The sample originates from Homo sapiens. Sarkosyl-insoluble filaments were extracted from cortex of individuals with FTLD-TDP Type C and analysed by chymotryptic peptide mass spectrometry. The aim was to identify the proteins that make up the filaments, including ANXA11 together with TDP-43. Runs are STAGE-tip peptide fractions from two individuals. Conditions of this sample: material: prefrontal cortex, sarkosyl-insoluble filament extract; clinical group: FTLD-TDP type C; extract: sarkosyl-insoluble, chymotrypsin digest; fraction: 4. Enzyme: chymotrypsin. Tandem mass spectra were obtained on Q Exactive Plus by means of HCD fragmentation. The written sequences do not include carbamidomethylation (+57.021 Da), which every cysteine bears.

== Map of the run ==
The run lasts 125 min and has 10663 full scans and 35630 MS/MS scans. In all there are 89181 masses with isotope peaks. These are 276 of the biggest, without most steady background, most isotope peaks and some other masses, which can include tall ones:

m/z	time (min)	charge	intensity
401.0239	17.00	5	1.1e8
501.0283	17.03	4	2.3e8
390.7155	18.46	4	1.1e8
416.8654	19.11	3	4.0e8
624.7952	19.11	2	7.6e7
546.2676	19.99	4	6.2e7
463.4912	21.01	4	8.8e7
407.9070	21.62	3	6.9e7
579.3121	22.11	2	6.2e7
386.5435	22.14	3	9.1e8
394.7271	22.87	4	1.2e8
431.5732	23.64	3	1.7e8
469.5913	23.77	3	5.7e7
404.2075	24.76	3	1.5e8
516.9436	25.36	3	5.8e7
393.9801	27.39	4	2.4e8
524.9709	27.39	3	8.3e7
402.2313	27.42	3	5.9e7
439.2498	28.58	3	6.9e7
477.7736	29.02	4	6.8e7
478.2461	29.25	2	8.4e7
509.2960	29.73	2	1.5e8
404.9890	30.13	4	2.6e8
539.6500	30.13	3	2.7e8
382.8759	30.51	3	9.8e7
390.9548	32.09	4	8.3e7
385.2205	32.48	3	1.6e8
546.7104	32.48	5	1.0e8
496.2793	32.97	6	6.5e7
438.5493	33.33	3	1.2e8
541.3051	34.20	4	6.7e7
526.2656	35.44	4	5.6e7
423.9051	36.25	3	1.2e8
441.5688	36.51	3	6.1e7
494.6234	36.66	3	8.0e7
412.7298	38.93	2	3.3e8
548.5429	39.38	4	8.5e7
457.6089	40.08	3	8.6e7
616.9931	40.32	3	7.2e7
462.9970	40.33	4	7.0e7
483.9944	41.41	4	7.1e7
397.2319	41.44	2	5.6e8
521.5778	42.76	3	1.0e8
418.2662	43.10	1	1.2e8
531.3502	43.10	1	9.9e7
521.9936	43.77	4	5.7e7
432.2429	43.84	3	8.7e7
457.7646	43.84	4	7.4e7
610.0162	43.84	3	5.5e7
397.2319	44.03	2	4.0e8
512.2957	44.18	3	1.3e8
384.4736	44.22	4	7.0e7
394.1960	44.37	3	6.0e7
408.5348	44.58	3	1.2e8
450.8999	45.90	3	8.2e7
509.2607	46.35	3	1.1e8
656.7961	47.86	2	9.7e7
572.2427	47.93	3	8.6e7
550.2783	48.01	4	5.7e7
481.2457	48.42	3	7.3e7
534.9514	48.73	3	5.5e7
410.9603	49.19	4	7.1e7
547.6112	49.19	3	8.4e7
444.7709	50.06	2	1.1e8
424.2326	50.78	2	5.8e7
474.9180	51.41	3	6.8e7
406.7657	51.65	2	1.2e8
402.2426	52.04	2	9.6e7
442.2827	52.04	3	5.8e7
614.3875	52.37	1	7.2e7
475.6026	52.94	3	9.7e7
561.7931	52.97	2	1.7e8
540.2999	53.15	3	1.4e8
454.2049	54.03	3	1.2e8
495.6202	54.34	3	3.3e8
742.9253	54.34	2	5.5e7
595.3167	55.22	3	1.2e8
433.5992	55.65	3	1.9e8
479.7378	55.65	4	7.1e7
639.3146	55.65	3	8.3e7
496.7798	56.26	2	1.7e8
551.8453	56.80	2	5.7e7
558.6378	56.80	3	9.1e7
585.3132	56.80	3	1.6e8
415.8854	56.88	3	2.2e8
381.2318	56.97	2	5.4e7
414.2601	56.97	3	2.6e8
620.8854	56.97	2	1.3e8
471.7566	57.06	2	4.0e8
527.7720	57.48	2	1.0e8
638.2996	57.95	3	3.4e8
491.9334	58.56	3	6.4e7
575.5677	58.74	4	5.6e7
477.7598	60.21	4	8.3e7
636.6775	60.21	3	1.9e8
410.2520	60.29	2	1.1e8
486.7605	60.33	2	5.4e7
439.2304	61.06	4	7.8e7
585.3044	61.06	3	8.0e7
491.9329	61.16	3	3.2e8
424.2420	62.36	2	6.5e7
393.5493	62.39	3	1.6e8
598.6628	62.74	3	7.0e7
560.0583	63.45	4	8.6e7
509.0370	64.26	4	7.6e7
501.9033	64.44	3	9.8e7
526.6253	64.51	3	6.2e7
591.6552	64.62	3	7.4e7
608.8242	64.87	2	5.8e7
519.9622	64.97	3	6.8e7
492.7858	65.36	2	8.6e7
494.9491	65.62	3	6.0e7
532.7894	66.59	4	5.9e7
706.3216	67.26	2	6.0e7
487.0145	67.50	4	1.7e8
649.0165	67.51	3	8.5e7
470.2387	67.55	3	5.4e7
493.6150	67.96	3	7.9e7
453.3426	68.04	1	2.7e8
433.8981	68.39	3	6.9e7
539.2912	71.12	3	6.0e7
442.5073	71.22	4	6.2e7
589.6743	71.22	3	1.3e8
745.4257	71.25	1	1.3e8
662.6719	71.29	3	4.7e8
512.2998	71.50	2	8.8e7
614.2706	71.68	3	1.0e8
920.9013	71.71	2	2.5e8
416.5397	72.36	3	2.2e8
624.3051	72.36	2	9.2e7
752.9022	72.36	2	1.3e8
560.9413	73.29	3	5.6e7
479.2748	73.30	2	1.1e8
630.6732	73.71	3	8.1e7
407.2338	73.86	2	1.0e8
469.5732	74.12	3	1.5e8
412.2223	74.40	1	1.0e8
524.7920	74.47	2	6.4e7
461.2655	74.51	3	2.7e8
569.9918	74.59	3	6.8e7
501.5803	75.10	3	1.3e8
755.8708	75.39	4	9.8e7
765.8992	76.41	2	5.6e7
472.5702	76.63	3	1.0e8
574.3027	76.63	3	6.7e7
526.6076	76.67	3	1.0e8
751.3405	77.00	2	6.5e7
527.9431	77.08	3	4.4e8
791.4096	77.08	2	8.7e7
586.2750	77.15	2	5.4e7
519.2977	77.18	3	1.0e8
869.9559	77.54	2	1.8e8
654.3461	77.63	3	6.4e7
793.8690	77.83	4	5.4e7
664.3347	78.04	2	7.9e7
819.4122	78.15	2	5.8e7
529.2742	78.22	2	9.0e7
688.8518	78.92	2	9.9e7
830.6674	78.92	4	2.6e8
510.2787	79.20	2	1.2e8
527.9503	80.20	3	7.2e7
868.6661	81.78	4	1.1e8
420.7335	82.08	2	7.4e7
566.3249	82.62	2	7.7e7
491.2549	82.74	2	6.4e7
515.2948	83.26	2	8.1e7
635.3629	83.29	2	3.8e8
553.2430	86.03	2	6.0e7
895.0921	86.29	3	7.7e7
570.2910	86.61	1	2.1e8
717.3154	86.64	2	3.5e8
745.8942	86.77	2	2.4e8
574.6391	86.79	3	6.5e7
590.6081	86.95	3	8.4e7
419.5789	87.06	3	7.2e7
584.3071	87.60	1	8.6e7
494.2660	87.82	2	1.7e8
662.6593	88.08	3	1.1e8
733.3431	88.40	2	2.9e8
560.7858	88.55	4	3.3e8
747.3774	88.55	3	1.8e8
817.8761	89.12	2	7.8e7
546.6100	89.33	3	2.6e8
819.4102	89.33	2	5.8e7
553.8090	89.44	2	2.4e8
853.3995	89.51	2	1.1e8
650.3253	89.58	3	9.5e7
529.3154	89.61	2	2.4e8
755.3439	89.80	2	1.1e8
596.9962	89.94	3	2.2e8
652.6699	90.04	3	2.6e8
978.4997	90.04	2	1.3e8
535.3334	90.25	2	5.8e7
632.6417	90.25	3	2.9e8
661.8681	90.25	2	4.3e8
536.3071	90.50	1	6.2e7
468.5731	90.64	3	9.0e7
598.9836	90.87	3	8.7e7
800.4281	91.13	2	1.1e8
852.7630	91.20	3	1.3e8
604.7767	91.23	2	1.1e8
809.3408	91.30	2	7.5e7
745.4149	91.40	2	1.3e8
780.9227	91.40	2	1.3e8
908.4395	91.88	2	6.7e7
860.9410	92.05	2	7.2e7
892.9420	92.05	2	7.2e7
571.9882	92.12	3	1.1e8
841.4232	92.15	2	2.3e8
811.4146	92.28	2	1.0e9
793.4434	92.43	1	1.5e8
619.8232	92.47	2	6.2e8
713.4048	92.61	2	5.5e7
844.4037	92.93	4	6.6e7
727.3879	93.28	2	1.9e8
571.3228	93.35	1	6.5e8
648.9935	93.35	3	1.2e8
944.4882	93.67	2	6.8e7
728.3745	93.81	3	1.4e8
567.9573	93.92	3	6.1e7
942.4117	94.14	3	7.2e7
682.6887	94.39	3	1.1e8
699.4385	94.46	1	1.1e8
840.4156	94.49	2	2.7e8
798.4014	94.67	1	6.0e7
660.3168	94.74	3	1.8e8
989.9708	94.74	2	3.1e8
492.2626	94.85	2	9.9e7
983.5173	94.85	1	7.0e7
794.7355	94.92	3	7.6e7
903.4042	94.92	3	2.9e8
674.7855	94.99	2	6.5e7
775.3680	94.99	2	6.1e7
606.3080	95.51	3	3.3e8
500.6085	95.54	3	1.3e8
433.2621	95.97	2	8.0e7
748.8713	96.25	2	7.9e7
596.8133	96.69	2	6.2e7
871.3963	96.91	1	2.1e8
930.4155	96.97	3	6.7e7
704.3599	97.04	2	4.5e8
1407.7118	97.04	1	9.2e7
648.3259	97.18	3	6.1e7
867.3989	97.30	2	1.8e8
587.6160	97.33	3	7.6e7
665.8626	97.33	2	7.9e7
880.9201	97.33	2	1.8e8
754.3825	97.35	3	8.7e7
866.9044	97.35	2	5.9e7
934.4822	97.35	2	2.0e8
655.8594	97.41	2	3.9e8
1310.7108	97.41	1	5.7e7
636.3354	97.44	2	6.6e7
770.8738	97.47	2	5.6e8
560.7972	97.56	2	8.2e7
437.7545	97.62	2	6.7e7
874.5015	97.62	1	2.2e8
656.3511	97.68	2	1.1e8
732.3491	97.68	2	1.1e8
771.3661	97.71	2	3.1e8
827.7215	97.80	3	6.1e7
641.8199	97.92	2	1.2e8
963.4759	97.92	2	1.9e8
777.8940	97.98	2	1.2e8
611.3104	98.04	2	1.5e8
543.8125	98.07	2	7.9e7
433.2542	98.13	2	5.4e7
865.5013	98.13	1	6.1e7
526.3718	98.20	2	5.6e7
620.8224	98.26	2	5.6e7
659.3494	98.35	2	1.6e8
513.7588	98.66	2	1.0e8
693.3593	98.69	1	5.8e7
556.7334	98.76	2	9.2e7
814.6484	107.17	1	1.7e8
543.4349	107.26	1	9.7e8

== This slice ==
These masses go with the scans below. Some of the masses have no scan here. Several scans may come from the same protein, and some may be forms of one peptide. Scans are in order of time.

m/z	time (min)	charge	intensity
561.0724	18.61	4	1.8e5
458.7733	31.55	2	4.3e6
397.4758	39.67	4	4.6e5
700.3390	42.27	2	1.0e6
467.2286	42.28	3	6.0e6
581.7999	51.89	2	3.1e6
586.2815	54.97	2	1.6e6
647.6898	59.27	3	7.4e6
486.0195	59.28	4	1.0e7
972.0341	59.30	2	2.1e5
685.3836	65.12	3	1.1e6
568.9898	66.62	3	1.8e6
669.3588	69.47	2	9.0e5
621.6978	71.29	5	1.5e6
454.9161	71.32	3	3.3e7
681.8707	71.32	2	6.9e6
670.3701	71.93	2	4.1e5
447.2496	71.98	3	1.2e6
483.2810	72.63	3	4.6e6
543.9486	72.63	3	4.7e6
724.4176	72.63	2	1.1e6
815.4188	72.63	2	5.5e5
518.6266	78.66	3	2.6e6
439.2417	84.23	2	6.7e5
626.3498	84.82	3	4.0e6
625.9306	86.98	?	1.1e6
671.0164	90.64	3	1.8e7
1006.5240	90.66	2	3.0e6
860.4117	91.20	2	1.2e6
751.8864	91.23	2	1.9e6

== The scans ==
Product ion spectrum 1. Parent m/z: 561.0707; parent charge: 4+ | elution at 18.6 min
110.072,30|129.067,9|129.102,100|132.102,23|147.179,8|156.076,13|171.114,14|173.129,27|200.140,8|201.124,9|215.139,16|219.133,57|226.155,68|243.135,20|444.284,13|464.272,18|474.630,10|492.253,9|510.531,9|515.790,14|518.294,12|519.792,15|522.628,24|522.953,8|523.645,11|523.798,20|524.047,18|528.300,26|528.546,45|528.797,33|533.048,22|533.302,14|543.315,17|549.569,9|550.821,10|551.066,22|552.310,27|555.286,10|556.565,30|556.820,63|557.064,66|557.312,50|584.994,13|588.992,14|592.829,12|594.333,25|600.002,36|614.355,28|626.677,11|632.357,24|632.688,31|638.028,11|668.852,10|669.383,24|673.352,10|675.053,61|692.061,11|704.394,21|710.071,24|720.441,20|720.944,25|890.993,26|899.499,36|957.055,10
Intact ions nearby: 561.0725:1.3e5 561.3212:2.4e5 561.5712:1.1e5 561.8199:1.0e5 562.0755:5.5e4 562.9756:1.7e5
Candidate peptides:
- KEKIDRRSGKKLEDNPKSL [90%]
Ion assignments:
- y1, 132.102
- y2, 219.133
- y4, 444.284
- y6, 673.352
- y14³⁺, 543.315
- b5, 614.355
- b12²⁺, 720.441
- b13³⁺, 523.645
- b15²⁺, 899.499
- b15³⁺, 600.002
- b16³⁺, 632.357
- b17³⁺, 675.053
- y2-H2O, 201.124
- b15-NH3²⁺, 890.993
- precursor-H2O⁴⁺, 556.565
- precursor-NH3⁴⁺, 556.820
- b16³⁺+i, 632.688
- b12²⁺+i, 720.944

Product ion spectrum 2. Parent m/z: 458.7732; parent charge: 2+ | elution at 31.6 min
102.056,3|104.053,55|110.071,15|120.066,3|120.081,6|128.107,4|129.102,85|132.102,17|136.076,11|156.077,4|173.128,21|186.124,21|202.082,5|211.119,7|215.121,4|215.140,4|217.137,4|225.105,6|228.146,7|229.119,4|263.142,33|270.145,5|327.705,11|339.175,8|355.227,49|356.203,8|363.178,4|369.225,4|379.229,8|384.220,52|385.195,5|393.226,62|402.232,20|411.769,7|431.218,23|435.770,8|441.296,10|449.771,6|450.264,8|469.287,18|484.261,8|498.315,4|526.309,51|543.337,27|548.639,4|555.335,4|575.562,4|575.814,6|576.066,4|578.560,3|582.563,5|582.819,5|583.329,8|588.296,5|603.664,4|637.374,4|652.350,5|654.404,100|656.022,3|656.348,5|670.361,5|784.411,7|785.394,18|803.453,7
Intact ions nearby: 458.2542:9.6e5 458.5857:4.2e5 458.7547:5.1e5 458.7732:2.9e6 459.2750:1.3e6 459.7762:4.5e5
Candidate peptides:
- ARQIGKML [95%]
Ion assignments:
- y1, 132.102
- y2, 263.142
- b2, 228.146
- b3, 356.203
- b4, 469.287
- b5, 526.309
- b6, 654.404
- b6²⁺, 327.705
- b7²⁺, 393.226
- b2-NH3, 211.119
- b3-NH3, 339.175
- b6-NH3, 637.374
- b7-H2O²⁺, 384.220
- a4, 441.296
- a5, 498.315
- precursor-H2O²⁺, 449.771
- precursor-NH3²⁺, 450.264
- int GK, 186.124
- immonium M, 104.053

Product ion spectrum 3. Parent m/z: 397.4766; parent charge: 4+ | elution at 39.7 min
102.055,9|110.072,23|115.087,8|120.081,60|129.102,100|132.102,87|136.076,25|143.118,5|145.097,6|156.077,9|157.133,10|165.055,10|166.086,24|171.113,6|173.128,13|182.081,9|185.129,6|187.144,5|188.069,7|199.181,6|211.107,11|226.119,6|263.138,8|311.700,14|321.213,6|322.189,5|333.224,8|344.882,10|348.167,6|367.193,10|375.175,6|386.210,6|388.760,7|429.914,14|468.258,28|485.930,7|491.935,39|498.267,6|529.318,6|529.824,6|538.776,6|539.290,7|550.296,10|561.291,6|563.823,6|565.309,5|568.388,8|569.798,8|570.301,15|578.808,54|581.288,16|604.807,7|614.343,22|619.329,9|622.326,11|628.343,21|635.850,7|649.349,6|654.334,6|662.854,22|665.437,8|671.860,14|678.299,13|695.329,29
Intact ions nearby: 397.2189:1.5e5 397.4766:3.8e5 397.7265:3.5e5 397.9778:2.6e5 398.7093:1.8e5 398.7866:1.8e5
Candidate peptides:
- KVERKEGNASGVSLL [90%]
Ion assignments:
- y1, 132.102
- b5²⁺, 321.213
- b10²⁺, 550.296
- b10³⁺, 367.193
- b11²⁺, 578.808
- b11³⁺, 386.210
- b12²⁺, 628.343
- b13²⁺, 671.860
- b14³⁺, 485.930
- b9-NH3²⁺, 498.267
- b11-H2O²⁺, 569.798
- b11-NH3²⁺, 570.301
- b12-H2O²⁺, 619.329
- b13-H2O²⁺, 662.854
- immonium E, 102.055

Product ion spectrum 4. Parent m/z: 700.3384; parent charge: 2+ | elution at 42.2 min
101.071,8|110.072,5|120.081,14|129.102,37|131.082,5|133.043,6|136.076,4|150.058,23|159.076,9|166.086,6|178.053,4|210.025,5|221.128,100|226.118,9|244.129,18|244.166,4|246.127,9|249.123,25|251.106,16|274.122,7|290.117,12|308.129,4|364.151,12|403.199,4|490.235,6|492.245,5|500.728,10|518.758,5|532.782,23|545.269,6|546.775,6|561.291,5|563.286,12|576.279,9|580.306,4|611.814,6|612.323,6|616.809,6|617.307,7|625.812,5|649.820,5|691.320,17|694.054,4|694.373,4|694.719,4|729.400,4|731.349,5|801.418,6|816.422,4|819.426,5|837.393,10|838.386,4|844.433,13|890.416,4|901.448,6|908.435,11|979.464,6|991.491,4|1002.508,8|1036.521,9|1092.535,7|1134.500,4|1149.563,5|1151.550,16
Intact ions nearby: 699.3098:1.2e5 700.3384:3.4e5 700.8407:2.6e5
Candidate peptides:
- TFDKAKQCIGTM [99%]
Ion assignments:
- y1, 150.058
- y2, 251.106
- y3, 308.129
- y7, 837.393
- y8, 908.435
- y9, 1036.521
- y9²⁺, 518.758
- y10, 1151.550
- y10²⁺, 576.279
- y11²⁺, 649.820
- b2, 249.123
- b3, 364.151
- b4, 492.245
- b5, 563.286
- b7, 819.426
- b8, 979.464
- b8²⁺, 490.235
- b9, 1092.535
- b9²⁺, 546.775
- b10, 1149.563
- b11²⁺, 625.812
- y3-H2O, 290.117
- y4-H2O, 403.199
- y8-H2O, 890.416
- b5-H2O, 545.269
- b7-H2O, 801.418
- b11-H2O²⁺, 616.809
- b11-NH3²⁺, 617.307
- a2, 221.128
- precursor-H2O²⁺, 691.320
- int GT-CO, 131.082
- int GT, 159.076
- int DK, 244.129
- int CI-CO, 246.127
- int CI, 274.122
- immonium Q, 101.071
- immonium F, 120.081
- immonium C(cam), 133.043

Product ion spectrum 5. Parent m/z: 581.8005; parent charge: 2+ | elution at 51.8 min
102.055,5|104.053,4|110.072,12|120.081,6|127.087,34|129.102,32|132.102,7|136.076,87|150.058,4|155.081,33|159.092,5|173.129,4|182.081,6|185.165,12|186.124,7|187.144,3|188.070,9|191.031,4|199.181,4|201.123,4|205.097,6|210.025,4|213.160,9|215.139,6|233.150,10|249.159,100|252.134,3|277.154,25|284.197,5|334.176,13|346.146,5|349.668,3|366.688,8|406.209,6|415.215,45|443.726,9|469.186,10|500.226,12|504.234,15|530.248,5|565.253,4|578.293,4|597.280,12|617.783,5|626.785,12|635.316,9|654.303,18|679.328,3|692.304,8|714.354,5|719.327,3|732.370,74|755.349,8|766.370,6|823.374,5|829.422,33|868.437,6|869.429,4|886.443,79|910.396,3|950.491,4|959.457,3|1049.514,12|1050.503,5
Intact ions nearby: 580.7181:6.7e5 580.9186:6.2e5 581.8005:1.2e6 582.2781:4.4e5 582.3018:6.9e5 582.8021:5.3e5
Candidate peptides:
- LYGPPGCGKTL [99%]
Ion assignments:
- y1, 132.102
- y2, 233.150
- y5, 578.293
- y6, 635.316
- y7, 732.370
- y7²⁺, 366.688
- y8, 829.422
- y8²⁺, 415.215
- y9, 886.443
- y9²⁺, 443.726
- y10, 1049.514
- b2, 277.154
- b3, 334.176
- y2-H2O, 215.139
- y7-H2O, 714.354
- y8-H2O²⁺, 406.209
- y9-H2O, 868.437
- a2, 249.159
- int GP-CO, 127.087
- int GP, 155.081
- int GK, 186.124
- int GPP, 252.134
- int PPGCG, 469.186
- int PGCGK, 500.226
- int PPGCGK, 597.280
- immonium Y, 136.076

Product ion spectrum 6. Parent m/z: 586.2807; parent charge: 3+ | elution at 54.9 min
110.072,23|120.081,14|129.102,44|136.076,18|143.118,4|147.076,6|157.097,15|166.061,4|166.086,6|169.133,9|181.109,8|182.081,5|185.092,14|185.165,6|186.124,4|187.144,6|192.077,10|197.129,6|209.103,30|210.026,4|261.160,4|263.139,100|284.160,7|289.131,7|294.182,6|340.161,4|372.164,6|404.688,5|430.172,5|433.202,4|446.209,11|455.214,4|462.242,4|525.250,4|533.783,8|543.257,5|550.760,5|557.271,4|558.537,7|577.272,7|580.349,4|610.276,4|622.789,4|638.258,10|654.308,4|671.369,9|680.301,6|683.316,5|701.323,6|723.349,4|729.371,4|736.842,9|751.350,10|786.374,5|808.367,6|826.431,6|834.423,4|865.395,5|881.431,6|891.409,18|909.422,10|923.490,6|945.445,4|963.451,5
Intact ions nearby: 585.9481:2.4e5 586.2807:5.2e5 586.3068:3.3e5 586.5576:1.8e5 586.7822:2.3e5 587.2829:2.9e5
Candidate peptides:
- SPVIDCHTAHIACKF at M+1 [98%]
Ion assignments:
- y1, 166.086
- y2, 294.182
- y4, 525.250
- y10²⁺, 622.789
- y11²⁺, 680.301
- y12²⁺, 736.842
- y13²⁺, 786.374
- b2, 185.092
- b3, 284.160
- a2, 157.097
- immonium H, 110.072
- immonium F, 120.081

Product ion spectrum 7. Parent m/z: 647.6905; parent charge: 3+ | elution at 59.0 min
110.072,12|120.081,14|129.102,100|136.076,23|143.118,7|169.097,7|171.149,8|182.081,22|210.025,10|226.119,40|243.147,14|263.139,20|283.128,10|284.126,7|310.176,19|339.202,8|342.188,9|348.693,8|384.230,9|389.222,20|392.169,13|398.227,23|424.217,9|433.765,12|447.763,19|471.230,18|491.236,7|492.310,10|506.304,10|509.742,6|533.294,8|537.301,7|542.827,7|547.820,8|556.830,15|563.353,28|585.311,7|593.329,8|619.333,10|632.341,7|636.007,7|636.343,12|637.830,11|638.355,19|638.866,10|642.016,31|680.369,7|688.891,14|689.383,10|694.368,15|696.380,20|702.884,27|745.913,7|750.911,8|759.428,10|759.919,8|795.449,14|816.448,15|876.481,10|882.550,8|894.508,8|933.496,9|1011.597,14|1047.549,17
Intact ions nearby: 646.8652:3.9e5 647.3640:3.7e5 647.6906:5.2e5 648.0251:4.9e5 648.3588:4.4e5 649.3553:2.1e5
Candidate peptides:
- NAREPKVVNGPEILNKY [99%]
Ion assignments:
- y1, 182.081
- y2, 310.176
- y3, 424.217
- y4, 537.301
- y7, 876.481
- y8, 933.496
- y9, 1047.549
- b3, 342.188
- b4, 471.230
- b6, 696.380
- b6²⁺, 348.693
- b7, 795.449
- b7²⁺, 398.227
- b8, 894.508
- b8²⁺, 447.763
- b10²⁺, 533.294
- b13²⁺, 702.884
- b14²⁺, 759.428
- b15²⁺, 816.448
- b7-H2O²⁺, 389.222
- b12-NH3²⁺, 637.830
- b13-NH3²⁺, 694.368
- b14-NH3²⁺, 750.911
- precursor-NH3³⁺, 642.016
- int NK, 243.147
- int GPE, 284.126
- immonium Y, 136.076

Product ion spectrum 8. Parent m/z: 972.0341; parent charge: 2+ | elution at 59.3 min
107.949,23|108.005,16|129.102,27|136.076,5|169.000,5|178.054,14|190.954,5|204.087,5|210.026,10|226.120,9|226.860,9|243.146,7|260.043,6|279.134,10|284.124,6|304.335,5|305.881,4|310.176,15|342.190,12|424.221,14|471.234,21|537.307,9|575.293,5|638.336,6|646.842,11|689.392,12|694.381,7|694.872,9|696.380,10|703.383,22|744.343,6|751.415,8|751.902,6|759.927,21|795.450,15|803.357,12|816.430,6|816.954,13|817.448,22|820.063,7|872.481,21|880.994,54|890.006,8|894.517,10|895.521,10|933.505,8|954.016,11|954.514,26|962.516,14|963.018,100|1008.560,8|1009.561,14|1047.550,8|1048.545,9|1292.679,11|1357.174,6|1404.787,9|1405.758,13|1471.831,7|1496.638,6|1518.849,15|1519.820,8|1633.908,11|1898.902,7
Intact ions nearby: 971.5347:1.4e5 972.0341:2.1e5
Candidate peptides:
- NAREPKVVN(+0.98)GPEILNKY at M+1 [90%]
Ion assignments:
- y2, 310.176
- y3, 424.221
- y4, 537.307
- y8, 933.505
- y9, 1048.545
- y13, 1471.831
- b3, 342.190
- b4, 471.234
- b6, 696.380
- b7, 795.450
- b8, 894.517
- b9, 1009.561
- b12, 1292.679
- b12²⁺, 646.842
- b13, 1405.758
- b13²⁺, 703.383
- b14, 1518.849
- b14²⁺, 759.927
- b15²⁺, 816.954
- b16²⁺, 880.994
- b12-NH3²⁺, 638.336
- b13-H2O²⁺, 694.381
- b13-NH3²⁺, 694.872
- b14-NH3²⁺, 751.415
- b16-NH3²⁺, 872.481
- precursor-H2O²⁺, 962.516
- precursor-NH3²⁺, 963.018
- int NK, 243.146
- immonium Y, 136.076
- b8+i, 895.521

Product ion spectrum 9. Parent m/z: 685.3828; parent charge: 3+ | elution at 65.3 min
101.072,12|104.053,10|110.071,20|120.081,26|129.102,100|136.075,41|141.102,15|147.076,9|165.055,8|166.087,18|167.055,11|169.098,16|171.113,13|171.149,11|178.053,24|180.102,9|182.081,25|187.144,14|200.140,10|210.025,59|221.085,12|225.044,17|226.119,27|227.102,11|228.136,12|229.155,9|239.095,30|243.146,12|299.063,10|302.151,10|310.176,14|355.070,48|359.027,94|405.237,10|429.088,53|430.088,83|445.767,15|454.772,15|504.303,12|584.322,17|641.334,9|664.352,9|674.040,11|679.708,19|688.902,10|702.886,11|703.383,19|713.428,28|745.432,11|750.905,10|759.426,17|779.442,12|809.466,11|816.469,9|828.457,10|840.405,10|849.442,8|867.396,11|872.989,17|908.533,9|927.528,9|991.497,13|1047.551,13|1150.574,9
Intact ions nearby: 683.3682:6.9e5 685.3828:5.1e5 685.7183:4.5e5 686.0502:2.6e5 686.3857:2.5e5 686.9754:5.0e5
Relative to scan 7, this peptide measures about 113.08 Da heavier. The peaks in common include scan 7's y1, y2 and y9. Moved by the same mass, divided by the ion's charge: that scan's b6 to 809.466 (b7 here), b6²⁺ to 405.237 (b7²⁺ here), b7 to 908.533 (b8 here), b7²⁺ to 454.772 (b8²⁺ here), b8²⁺ to 504.303 (b9²⁺ here).
Candidate peptides:
- LNAREPKVVNGPEILNKY [99%]
Ion assignments:
- y1, 182.081
- y2, 310.176
- y6, 779.442
- y9, 1047.551
- b2, 228.136
- b5, 584.322
- b7, 809.466
- b7²⁺, 405.237
- b8, 908.533
- b8²⁺, 454.772
- b9²⁺, 504.303
- b13²⁺, 702.886
- b14²⁺, 759.426
- b16²⁺, 872.989
- y2-NH3²⁺, 147.076
- b6-NH3, 664.352
- b8-H2O²⁺, 445.767
- b14-NH3²⁺, 750.905
- a2, 200.140
- precursor-NH3³⁺, 679.708
- immonium Y, 136.075
- b13²⁺+i, 703.383

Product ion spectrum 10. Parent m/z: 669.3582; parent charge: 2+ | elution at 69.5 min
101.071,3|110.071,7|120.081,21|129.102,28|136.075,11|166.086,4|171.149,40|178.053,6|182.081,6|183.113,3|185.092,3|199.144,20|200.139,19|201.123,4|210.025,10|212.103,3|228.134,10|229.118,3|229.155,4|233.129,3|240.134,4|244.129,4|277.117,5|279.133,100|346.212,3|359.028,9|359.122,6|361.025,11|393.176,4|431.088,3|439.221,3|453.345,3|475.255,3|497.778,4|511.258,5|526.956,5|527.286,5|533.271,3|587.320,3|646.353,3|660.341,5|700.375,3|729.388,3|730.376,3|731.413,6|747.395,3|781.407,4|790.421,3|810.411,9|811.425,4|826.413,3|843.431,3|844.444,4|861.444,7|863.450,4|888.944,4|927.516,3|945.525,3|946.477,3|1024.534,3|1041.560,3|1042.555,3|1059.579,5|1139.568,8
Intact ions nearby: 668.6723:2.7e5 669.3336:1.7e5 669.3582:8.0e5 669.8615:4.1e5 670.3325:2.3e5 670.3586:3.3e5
Candidate peptides:
- VVFEKQLTNPY [99%]
Ion assignments:
- y1, 182.081
- y2, 279.133
- y3, 393.176
- y7, 863.450
- y9, 1139.568
- b2, 199.144
- b3, 346.212
- b4, 475.255
- b6, 731.413
- b9, 1059.579
- b9-H2O, 1041.560
- b9-NH3, 1042.555
- a2, 171.149
- int NP, 212.103
- int FE, 277.117
- int FEKQ, 533.271
- immonium Q, 101.071
- immonium F, 120.081
- immonium Y, 136.075

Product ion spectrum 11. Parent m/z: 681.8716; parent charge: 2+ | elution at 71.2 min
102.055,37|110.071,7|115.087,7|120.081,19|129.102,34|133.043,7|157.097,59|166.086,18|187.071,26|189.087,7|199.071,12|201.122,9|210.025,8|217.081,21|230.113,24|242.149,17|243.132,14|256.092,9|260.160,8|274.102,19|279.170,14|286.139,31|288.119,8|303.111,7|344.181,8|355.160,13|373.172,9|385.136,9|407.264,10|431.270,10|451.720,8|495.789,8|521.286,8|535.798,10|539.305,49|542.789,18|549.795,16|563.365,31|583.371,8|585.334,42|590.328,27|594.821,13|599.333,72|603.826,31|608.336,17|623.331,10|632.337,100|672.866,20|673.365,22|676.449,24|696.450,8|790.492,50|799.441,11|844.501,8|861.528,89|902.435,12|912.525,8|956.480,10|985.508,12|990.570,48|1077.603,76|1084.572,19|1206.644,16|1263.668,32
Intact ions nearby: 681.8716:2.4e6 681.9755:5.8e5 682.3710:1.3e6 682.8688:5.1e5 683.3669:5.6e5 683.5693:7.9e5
Candidate peptides:
- VGESEANIRKLF [99%]
Ion assignments:
- y1, 166.086
- y2, 279.170
- y3, 407.264
- y4, 563.365
- y5, 676.449
- y6, 790.492
- y7, 861.528
- y7²⁺, 431.270
- y8, 990.570
- y8²⁺, 495.789
- y9, 1077.603
- y9²⁺, 539.305
- y10, 1206.644
- y10²⁺, 603.826
- y11, 1263.668
- y11²⁺, 632.337
- b2, 157.097
- b3, 286.139
- b4, 373.172
- b9, 956.480
- b10, 1084.572
- b10²⁺, 542.789
- b11²⁺, 599.333
- y7-NH3, 844.501
- y10-H2O²⁺, 594.821
- y11-H2O²⁺, 623.331
- b4-H2O, 355.160
- b11-H2O²⁺, 590.328
- a2, 129.102
- precursor-H2O²⁺, 672.866
- int GE, 187.071
- int ES-CO, 189.087
- int ES-H2O, 199.071
- int ES, 217.081
- int GES-H2O, 256.092
- int GES, 274.102
- int SEA, 288.119
- immonium E, 102.055
- immonium F, 120.081
- precursor-H2O²⁺+i, 673.365

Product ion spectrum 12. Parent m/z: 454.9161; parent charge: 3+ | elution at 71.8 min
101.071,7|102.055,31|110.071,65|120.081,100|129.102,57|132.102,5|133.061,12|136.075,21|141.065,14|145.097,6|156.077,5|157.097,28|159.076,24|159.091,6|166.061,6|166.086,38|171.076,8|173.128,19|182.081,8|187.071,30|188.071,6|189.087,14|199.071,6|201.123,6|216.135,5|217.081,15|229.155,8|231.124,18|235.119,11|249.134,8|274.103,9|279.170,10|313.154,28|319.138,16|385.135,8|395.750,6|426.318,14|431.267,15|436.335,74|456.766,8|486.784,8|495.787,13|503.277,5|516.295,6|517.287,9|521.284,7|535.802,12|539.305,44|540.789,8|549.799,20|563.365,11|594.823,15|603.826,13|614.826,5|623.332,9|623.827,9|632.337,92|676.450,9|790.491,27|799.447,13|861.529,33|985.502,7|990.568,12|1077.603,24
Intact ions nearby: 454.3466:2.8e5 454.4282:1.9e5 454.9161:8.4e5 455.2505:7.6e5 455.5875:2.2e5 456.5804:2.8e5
Same neutral mass as scan 11, at another charge. Shared peaks include scan 11's y7, y7²⁺, y8, y8²⁺, y9, y9²⁺, y10²⁺ and y11²⁺.
Candidate peptides:
- VGESEANIRKLF [99%]
Ion assignments:
- y1, 166.086
- y2, 279.170
- y4, 563.365
- y5, 676.450
- y6, 790.491
- y6²⁺, 395.750
- y7, 861.529
- y7²⁺, 431.267
- y8, 990.568
- y8²⁺, 495.787
- y9, 1077.603
- y9²⁺, 539.305
- y10²⁺, 603.826
- y11²⁺, 632.337
- b2, 157.097
- y8-H2O²⁺, 486.784
- y10-H2O²⁺, 594.823
- y11-H2O²⁺, 623.332
- y11-NH3²⁺, 623.827
- a2, 129.102
- int GE-CO, 159.076
- int GE, 187.071
- int ES-CO, 189.087
- int ES-H2O, 199.071
- int ES, 217.081
- int GES, 274.103
- immonium E, 102.055
- immonium F, 120.081

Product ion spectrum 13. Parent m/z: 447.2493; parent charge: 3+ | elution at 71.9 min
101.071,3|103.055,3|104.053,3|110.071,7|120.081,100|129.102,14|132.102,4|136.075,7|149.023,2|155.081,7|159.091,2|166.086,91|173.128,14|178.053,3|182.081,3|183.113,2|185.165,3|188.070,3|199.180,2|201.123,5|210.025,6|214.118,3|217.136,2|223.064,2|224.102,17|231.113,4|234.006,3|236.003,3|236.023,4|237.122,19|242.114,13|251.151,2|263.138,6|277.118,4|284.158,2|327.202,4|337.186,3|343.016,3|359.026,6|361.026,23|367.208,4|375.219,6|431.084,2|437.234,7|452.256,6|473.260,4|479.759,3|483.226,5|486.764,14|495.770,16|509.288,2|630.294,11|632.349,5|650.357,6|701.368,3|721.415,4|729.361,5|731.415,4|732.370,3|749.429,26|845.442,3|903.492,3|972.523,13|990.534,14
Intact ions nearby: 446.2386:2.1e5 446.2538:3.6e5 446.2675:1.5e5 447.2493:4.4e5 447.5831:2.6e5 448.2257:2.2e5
Candidate peptides:
- KTHPSVVPGSIAF [99%]
Ion assignments:
- y1, 166.086
- y2, 237.122
- y4, 437.234
- b3, 367.208
- b6, 650.357
- b7, 749.429
- b7²⁺, 375.219
- b9, 903.492
- b9²⁺, 452.256
- b10, 990.534
- b10²⁺, 495.770
- b6-H2O, 632.349
- b7-H2O, 731.415
- b10-H2O, 972.523
- b10-H2O²⁺, 486.764
- int PG, 155.081
- int SI-CO, 173.128
- int SI-H2O, 183.113
- int SI, 201.123
- int PGS-H2O, 224.102
- int PGS, 242.114
- int PSV, 284.158
- immonium H, 110.071
- immonium F, 120.081

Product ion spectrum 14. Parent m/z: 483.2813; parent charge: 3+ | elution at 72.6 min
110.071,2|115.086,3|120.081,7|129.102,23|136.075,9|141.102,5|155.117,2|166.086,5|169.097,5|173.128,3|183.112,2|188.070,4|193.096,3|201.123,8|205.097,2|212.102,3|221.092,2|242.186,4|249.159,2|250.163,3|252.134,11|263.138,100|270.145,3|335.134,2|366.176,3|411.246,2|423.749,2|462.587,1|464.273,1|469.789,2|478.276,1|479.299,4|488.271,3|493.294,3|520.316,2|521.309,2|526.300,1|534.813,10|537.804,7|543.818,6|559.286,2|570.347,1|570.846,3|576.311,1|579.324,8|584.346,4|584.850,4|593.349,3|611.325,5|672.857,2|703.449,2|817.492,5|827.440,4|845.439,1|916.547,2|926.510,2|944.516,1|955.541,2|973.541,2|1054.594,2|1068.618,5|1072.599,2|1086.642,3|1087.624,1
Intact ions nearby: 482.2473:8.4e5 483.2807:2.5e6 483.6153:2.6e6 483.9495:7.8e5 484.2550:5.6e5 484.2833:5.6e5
Candidate peptides:
- IKKIGYNPATVPF [99%]
Ion assignments:
- y1, 166.086
- y2, 263.138
- b2, 242.186
- b6, 703.449
- b7, 817.492
- b9²⁺, 493.294
- b10²⁺, 543.818
- b11²⁺, 593.349
- b10-H2O, 1068.618
- b10-H2O²⁺, 534.813
- b11-H2O²⁺, 584.346
- int PA-CO, 141.102
- int PA, 169.097
- int TV-CO, 173.128
- int TV-H2O, 183.112
- int GY-CO, 193.096
- int TV, 201.123
- int NP, 212.102
- int GY, 221.092
- int PAT-H2O, 252.134
- int PAT, 270.145
- int GYN, 335.134
- immonium F, 120.081
- immonium Y, 136.075
- b11-H2O²⁺+i, 584.850

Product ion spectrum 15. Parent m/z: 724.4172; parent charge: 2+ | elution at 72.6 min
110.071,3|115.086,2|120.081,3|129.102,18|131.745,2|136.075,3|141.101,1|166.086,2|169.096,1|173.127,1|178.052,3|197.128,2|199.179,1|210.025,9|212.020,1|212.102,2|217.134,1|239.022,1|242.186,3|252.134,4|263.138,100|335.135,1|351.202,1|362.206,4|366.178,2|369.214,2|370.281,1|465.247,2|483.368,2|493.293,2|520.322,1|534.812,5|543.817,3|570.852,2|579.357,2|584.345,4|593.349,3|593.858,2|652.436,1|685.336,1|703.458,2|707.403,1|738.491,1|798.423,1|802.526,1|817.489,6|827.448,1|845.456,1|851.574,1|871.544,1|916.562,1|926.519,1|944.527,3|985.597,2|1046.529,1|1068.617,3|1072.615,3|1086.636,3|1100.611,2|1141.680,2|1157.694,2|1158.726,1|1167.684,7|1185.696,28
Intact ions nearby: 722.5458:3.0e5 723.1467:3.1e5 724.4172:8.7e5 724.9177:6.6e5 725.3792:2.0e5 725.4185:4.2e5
The same neutral mass as scan 14, at another charge and at about the same time. Recurring here: scan 14's b2, b6, b7, b9²⁺, b10²⁺, b11²⁺, y1 and y2.
Candidate peptides:
- IKKIGYNPATVPF [99%]
Ion assignments:
- y1, 166.086
- y2, 263.138
- y3, 362.206
- b2, 242.186
- b3, 370.281
- b4, 483.368
- b6, 703.458
- b7, 817.489
- b9, 985.597
- b9²⁺, 493.293
- b10, 1086.636
- b10²⁺, 543.817
- b11, 1185.696
- b11²⁺, 593.349
- b10-H2O, 1068.617
- b10-H2O²⁺, 534.812
- b11-H2O, 1167.684
- b11-H2O²⁺, 584.345
- a11, 1157.694
- int PA-CO, 141.101
- int PA, 169.096
- int VP, 197.128
- int NP, 212.102
- int GYN, 335.135
- int PATV, 369.214
- immonium F, 120.081
- immonium Y, 136.075

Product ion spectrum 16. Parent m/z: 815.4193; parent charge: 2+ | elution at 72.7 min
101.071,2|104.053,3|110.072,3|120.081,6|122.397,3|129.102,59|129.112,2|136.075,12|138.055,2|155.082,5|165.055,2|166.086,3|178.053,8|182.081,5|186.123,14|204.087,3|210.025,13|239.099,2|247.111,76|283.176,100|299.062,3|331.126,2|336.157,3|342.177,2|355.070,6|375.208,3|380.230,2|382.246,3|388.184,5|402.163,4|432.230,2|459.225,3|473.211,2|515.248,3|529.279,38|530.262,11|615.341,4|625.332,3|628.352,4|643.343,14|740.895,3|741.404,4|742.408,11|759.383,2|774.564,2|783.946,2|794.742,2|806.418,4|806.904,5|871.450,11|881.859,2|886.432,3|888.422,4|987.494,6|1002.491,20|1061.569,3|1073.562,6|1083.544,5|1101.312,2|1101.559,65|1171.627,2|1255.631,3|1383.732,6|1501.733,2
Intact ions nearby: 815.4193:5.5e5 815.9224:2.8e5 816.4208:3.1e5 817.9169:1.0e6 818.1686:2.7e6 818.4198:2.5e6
Candidate peptides:
- KSGDAAIVEMVPGKPM [99%]
Ion assignments:
- y2, 247.111
- y3, 375.208
- y4, 432.230
- y5, 529.279
- y6, 628.352
- y7, 759.383
- y8, 888.422
- y9, 987.494
- y11, 1171.627
- y15, 1501.733
- b4, 388.184
- b5, 459.225
- b6, 530.262
- b7, 643.343
- b8, 742.408
- b9, 871.450
- b10, 1002.491
- b11, 1101.559
- b13, 1255.631
- b14, 1383.732
- b15²⁺, 740.895
- b7-H2O, 625.332
- b11-H2O, 1083.544
- a7, 615.341
- a11, 1073.562
- precursor-H2O²⁺, 806.418
- precursor-NH3²⁺, 806.904
- int PG, 155.082
- int GK, 186.123
- int PGK, 283.176
- int SGDA, 331.126
- int PGKP, 380.230
- int VPGK, 382.246
- immonium M, 104.053

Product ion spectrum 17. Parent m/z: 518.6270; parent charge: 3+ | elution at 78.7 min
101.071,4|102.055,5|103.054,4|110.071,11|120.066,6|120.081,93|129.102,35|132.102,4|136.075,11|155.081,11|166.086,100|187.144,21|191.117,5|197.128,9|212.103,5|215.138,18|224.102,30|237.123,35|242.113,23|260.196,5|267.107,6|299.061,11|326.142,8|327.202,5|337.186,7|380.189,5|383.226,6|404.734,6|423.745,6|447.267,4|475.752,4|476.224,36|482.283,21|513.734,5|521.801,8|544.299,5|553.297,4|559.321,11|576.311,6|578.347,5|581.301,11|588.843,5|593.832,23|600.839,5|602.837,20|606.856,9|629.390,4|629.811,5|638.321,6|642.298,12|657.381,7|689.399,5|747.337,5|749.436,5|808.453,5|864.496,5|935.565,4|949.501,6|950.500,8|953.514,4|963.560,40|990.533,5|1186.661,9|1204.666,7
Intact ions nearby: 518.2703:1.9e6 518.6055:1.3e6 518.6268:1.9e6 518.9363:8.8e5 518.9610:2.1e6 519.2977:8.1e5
Relative to scan 13, the neutral mass is about 214.13 Da heavier. Shared peaks include scan 13's y1 and y2. Shifted by that mass, divided by the ion's charge: that scan's b6 to 864.496 (b8 here), b7 to 963.560 (b9 here), b7²⁺ to 482.283 (b9²⁺ here), b9²⁺ to 559.321 (b11²⁺ here), b10 to 1204.666 (b12 here).
Candidate peptides:
- TLKTHPSVVPGSIAF [99%]
Ion assignments:
- y1, 166.086
- y2, 237.123
- b2, 215.138
- b8, 864.496
- b9, 963.560
- b9²⁺, 482.283
- b11²⁺, 559.321
- b12, 1204.666
- b12²⁺, 602.837
- b2-H2O, 197.128
- b8-H2O²⁺, 423.745
- b10-H2O²⁺, 521.801
- b12-H2O, 1186.661
- b12-H2O²⁺, 593.832
- a2, 187.144
- a9, 935.565
- int PG, 155.081
- int PGS-H2O, 224.102
- int PGS, 242.113
- int PSVV, 383.226
- immonium H, 110.071
- immonium F, 120.081

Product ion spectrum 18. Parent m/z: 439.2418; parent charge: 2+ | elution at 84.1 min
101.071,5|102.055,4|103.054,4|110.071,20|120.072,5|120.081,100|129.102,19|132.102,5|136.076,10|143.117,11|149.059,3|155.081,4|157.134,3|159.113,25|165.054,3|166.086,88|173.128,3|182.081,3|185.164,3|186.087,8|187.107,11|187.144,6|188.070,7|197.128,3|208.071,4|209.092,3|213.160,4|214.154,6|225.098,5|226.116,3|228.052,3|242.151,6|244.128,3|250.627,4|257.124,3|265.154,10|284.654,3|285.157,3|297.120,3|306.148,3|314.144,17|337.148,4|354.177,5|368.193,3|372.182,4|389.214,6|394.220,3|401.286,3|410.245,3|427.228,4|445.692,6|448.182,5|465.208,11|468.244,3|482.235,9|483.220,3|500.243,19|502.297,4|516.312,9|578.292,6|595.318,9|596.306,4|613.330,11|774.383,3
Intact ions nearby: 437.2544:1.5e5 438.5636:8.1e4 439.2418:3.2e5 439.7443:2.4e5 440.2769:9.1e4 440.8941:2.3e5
Candidate peptides:
- SVGQQLVF [95%]
Ion assignments:
- y1, 166.086
- y2, 265.154
- b2, 187.107
- b3, 244.128
- b4, 372.182
- b5, 500.243
- b6, 613.330
- b3-H2O, 226.116
- b4-H2O, 354.177
- b5-H2O, 482.235
- b5-NH3, 483.220
- b6-H2O, 595.318
- b6-NH3, 596.306
- a2, 159.113
- int LV-CO, 185.164
- int GQ, 186.087
- int LV, 213.160
- int QL-CO, 214.154
- int QL, 242.151
- int QQ, 257.124
- int VGQ, 285.157
- int GQQ, 314.144
- int GQQL, 427.228
- immonium Q, 101.071
- immonium F, 120.081

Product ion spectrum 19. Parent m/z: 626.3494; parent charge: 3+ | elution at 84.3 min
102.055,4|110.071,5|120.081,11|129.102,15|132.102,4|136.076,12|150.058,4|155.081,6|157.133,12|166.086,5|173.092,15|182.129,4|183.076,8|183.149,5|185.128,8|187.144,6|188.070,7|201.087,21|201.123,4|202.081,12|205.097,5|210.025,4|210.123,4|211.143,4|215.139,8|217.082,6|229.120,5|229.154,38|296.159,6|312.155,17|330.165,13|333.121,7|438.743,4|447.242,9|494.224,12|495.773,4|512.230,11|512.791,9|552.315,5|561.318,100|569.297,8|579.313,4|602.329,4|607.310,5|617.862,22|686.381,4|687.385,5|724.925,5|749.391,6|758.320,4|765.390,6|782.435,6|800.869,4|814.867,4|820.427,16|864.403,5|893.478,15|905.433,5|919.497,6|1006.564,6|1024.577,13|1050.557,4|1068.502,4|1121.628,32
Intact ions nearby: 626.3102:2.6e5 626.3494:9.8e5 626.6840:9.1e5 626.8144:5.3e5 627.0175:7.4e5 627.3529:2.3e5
Candidate peptides:
- EALDTILPPTRPTDKPL [99%]
Ion assignments:
- y1, 132.102
- y2, 229.154
- y9, 1024.577
- y9²⁺, 512.791
- y10, 1121.628
- y10²⁺, 561.318
- y11²⁺, 617.862
- y13²⁺, 724.925
- y14²⁺, 782.435
- b2, 201.087
- y2-H2O, 211.143
- y9-H2O, 1006.564
- y10-H2O²⁺, 552.315
- b2-H2O, 183.076
- b3-H2O, 296.159
- b5-H2O, 512.230
- a1, 102.055
- a2, 173.092
- int AL-CO, 157.133
- int AL, 185.128
- int TI-CO, 187.144
- int TI, 215.139
- int DT, 217.082
- int LDT-H2O, 312.155
- int LDT, 330.165

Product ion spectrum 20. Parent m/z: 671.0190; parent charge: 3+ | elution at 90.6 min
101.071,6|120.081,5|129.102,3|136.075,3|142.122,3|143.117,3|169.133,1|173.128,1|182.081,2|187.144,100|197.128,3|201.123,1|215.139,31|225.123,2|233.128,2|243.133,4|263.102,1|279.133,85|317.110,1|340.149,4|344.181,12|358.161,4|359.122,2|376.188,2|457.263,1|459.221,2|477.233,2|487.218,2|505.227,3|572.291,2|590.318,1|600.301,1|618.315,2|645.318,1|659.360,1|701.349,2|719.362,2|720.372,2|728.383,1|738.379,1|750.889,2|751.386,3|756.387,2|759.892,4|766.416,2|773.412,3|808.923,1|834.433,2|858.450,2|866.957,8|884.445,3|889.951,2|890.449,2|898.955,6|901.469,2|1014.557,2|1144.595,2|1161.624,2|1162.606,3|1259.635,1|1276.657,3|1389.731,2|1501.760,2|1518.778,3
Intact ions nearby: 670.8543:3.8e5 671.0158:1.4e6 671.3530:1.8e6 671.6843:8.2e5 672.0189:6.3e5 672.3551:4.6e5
Candidate peptides:
- TIEIDFLQKKSIDSNPY [99%]
Ion assignments:
- y1, 182.081
- y2, 279.133
- y12²⁺, 720.372
- y14²⁺, 834.433
- y15²⁺, 898.955
- b2, 215.139
- b3, 344.181
- b4, 457.263
- b5, 572.291
- b6, 719.362
- b13²⁺, 766.416
- b15²⁺, 866.957
- y15-H2O²⁺, 889.951
- y15-NH3²⁺, 890.449
- b2-H2O, 197.128
- b6-H2O, 701.349
- b15-NH3²⁺, 858.450
- a2, 187.144
- int SI-CO, 173.128
- int SI, 201.123
- int IE-H2O, 225.123
- int IE, 243.133
- int DF, 263.102
- int DSN, 317.110
- int EID-H2O, 340.149
- int EID, 358.161
- int IDF, 376.188
- int EIDF, 505.227
- immonium Q, 101.071
- immonium F, 120.081
- immonium Y, 136.075

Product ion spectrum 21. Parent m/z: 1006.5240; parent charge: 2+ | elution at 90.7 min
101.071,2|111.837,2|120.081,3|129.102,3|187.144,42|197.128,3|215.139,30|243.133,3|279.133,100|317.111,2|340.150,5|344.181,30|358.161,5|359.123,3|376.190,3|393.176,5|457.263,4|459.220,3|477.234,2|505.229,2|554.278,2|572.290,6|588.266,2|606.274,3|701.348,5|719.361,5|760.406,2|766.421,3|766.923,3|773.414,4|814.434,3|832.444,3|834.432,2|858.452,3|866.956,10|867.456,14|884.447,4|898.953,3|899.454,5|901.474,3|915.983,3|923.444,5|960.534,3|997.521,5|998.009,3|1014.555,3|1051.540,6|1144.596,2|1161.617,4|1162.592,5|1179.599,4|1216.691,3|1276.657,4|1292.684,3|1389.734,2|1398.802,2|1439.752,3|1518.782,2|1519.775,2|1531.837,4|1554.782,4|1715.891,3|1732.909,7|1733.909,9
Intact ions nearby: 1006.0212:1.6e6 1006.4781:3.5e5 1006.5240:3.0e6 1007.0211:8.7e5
Candidate peptides:
- TIEIDFLQKKSIDSNPY at M+1 [99%]
Ion assignments:
- y2, 279.133
- y3, 393.176
- y8, 923.444
- y9, 1051.540
- y10, 1179.599
- y11, 1292.684
- y12, 1439.752
- y13, 1554.782
- y14²⁺, 834.432
- y15²⁺, 898.953
- b2, 215.139
- b3, 344.181
- b4, 457.263
- b5, 572.290
- b6, 719.361
- b7, 832.444
- b10, 1216.691
- b13, 1531.837
- b13²⁺, 766.421
- b15, 1732.909
- b15²⁺, 866.956
- b2-H2O, 197.128
- b5-H2O, 554.278
- b6-H2O, 701.348
- b7-H2O, 814.434
- b12-H2O, 1398.802
- b15-NH3, 1715.891
- b15-NH3²⁺, 858.452
- a2, 187.144
- int IE, 243.133
- int DSN, 317.111
- int EID-H2O, 340.150
- int EID, 358.161
- int EIDF, 505.229
- immonium Q, 101.071
- immonium F, 120.081
- b13²⁺+i, 766.923
- b15²⁺+i, 867.456
- y15²⁺+i, 899.454
- b15+i, 1733.909

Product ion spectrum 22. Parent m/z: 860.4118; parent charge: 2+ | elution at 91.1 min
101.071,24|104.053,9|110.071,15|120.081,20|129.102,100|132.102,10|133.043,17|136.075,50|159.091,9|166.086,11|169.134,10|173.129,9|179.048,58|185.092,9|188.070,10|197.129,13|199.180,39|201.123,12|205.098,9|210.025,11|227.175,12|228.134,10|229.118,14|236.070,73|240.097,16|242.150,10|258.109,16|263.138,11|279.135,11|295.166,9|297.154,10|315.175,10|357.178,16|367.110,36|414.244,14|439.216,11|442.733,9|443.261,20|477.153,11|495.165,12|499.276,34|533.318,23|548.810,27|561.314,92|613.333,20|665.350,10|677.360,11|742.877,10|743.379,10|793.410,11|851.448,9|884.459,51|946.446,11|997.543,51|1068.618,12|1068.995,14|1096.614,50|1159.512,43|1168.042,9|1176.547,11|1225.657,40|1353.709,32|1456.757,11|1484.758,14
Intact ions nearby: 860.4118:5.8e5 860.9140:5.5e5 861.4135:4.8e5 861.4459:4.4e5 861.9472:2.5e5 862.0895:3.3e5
Candidate peptides:
- ASRVFPPEIVEQMGC [99%]
Ion assignments:
- y1, 179.048
- y2, 236.070
- y3, 367.110
- y4, 495.165
- y10, 1159.512
- b3, 315.175
- b4, 414.244
- b5, 561.314
- b8, 884.459
- b8²⁺, 442.733
- b9, 997.543
- b9²⁺, 499.276
- b10, 1096.614
- b10²⁺, 548.810
- b11, 1225.657
- b11²⁺, 613.333
- b12, 1353.709
- b12²⁺, 677.360
- b13, 1484.758
- b13²⁺, 742.877
- a5, 533.318
- a10, 1068.618
- a13, 1456.757
- int VE-CO, 201.123
- int VE, 229.118
- int EQ-H2O, 240.097
- int EQ, 258.109
- int VEQ, 357.178
- int PPEIVE, 665.350
- immonium Q, 101.071
- immonium M, 104.053
- immonium F, 120.081
- immonium C(cam), 133.043
- b13²⁺+i, 743.379

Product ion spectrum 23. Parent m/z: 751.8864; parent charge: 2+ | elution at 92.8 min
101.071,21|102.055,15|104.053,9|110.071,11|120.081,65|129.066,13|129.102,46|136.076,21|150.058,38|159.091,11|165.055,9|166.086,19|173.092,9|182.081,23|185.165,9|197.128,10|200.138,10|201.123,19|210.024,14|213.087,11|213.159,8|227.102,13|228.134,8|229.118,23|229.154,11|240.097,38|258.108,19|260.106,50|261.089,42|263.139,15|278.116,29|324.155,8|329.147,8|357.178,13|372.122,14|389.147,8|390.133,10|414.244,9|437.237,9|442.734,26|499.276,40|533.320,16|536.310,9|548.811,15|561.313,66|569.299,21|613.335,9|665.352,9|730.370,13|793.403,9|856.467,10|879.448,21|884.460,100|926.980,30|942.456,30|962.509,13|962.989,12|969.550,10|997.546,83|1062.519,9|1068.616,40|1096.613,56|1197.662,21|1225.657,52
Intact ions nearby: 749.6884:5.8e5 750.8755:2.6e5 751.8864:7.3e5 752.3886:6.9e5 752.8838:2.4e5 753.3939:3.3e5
Against scan 22, this peptide measures about 217.05 Da lighter. The two peak together, so the shorter may have broken off the longer in the ion source. Shared peaks include scan 22's b8, b8²⁺, b9, b9²⁺, b10, b10²⁺, b11 and b11²⁺. Shifted by that mass: scan 22's y3 to 150.058 (y1 here), y4 to 278.116 (y2 here), y10 to 942.456 (y8 here).
Candidate peptides:
- ASRVFPPEIVEQM [99%]
Ion assignments:
- y1, 150.058
- y2, 278.116
- y8, 942.456
- b4, 414.244
- b5, 561.313
- b8, 884.460
- b8²⁺, 442.734
- b9, 997.546
- b9²⁺, 499.276
- b10, 1096.613
- b10²⁺, 548.811
- b11, 1225.657
- b11²⁺, 613.335
- y2-H2O, 260.106
- y2-NH3, 261.089
- y3-H2O, 389.147
- y3-NH3, 390.133
- a5, 533.320
- a8, 856.467
- a9, 969.550
- a10, 1068.616
- a11, 1197.662
- int IV-CO, 185.165
- int VE-CO, 201.123
- int IV, 213.159
- int PE, 227.102
- int VE, 229.118
- int EQ-H2O, 240.097
- int EQ, 258.108
- int PPE, 324.155
- int VEQ, 357.178
- int PPEI, 437.237
- int PPEIV, 536.310
- int PPEIVE, 665.352
- immonium Q, 101.071
- immonium E, 102.055
- immonium M, 104.053
- immonium F, 120.081

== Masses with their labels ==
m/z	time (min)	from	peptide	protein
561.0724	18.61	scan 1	KEKIDRRSGKKLEDNPKSL	EEF1A2
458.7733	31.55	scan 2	ARQIGKML	NSF
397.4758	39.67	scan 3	KVERKEGNASGVSLL	EEF1A2
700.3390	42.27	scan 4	TFDKAKQCIGTM	NSF
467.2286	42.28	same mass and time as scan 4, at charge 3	TFDKAKQCIGTM	NSF
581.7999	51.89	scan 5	LYGPPGCGKTL	NSF (or a close relative)
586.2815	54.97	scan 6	SPVIDCHTAHIACKF at M+1	EEF1A2
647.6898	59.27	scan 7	NAREPKVVNGPEILNKY	NSF
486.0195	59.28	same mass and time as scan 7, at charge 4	NAREPKVVNGPEILNKY	NSF
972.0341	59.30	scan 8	NAREPKVVN(+0.98)GPEILNKY at M+1	NSF
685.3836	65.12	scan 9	LNAREPKVVNGPEILNKY	NSF
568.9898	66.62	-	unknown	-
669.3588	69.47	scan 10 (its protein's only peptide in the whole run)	VVFEKQLTNPY	MRPL45 (rests on one peptide)
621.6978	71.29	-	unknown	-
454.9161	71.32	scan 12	VGESEANIRKLF	NSF
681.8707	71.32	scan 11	VGESEANIRKLF	NSF
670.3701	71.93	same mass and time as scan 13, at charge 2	KTHPSVVPGSIAF	NSF
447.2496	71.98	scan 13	KTHPSVVPGSIAF	NSF
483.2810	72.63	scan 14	IKKIGYNPATVPF	EEF1A2
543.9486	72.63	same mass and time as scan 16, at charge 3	KSGDAAIVEMVPGKPM	EEF1A2
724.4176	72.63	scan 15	IKKIGYNPATVPF	EEF1A2
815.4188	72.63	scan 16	KSGDAAIVEMVPGKPM	EEF1A2
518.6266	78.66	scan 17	TLKTHPSVVPGSIAF	NSF
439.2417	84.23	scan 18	SVGQQLVF	NSF
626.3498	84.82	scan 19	EALDTILPPTRPTDKPL	EEF1A2
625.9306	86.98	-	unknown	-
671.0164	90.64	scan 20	TIEIDFLQKKSIDSNPY	NSF
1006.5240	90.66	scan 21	TIEIDFLQKKSIDSNPY at M+1	NSF
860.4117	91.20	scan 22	ASRVFPPEIVEQMGC	NSF
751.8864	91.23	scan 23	ASRVFPPEIVEQM	NSF

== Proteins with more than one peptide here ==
- Scans 1, 3, 6, 14, 15, 16 and 19: 6 peptides of Elongation factor 1-alpha 2 (EEF1A2, Q05639). These scans cover residues 178-190, 215-246, 358-372 and 376-410 of its 463 residues.
- Scans 2, 4, 5, 7, 8, 9, 11, 12, 13, 17, 18, 20, 21, 22 and 23: 12 peptides of Vesicle-fusing ATPase (NSF, P46459). These scans cover residues 48-62, 84-112, 131-138, 236-250, 258-268 and 270-306 of its 744 residues. 1 of the peptides could also come from a close relative.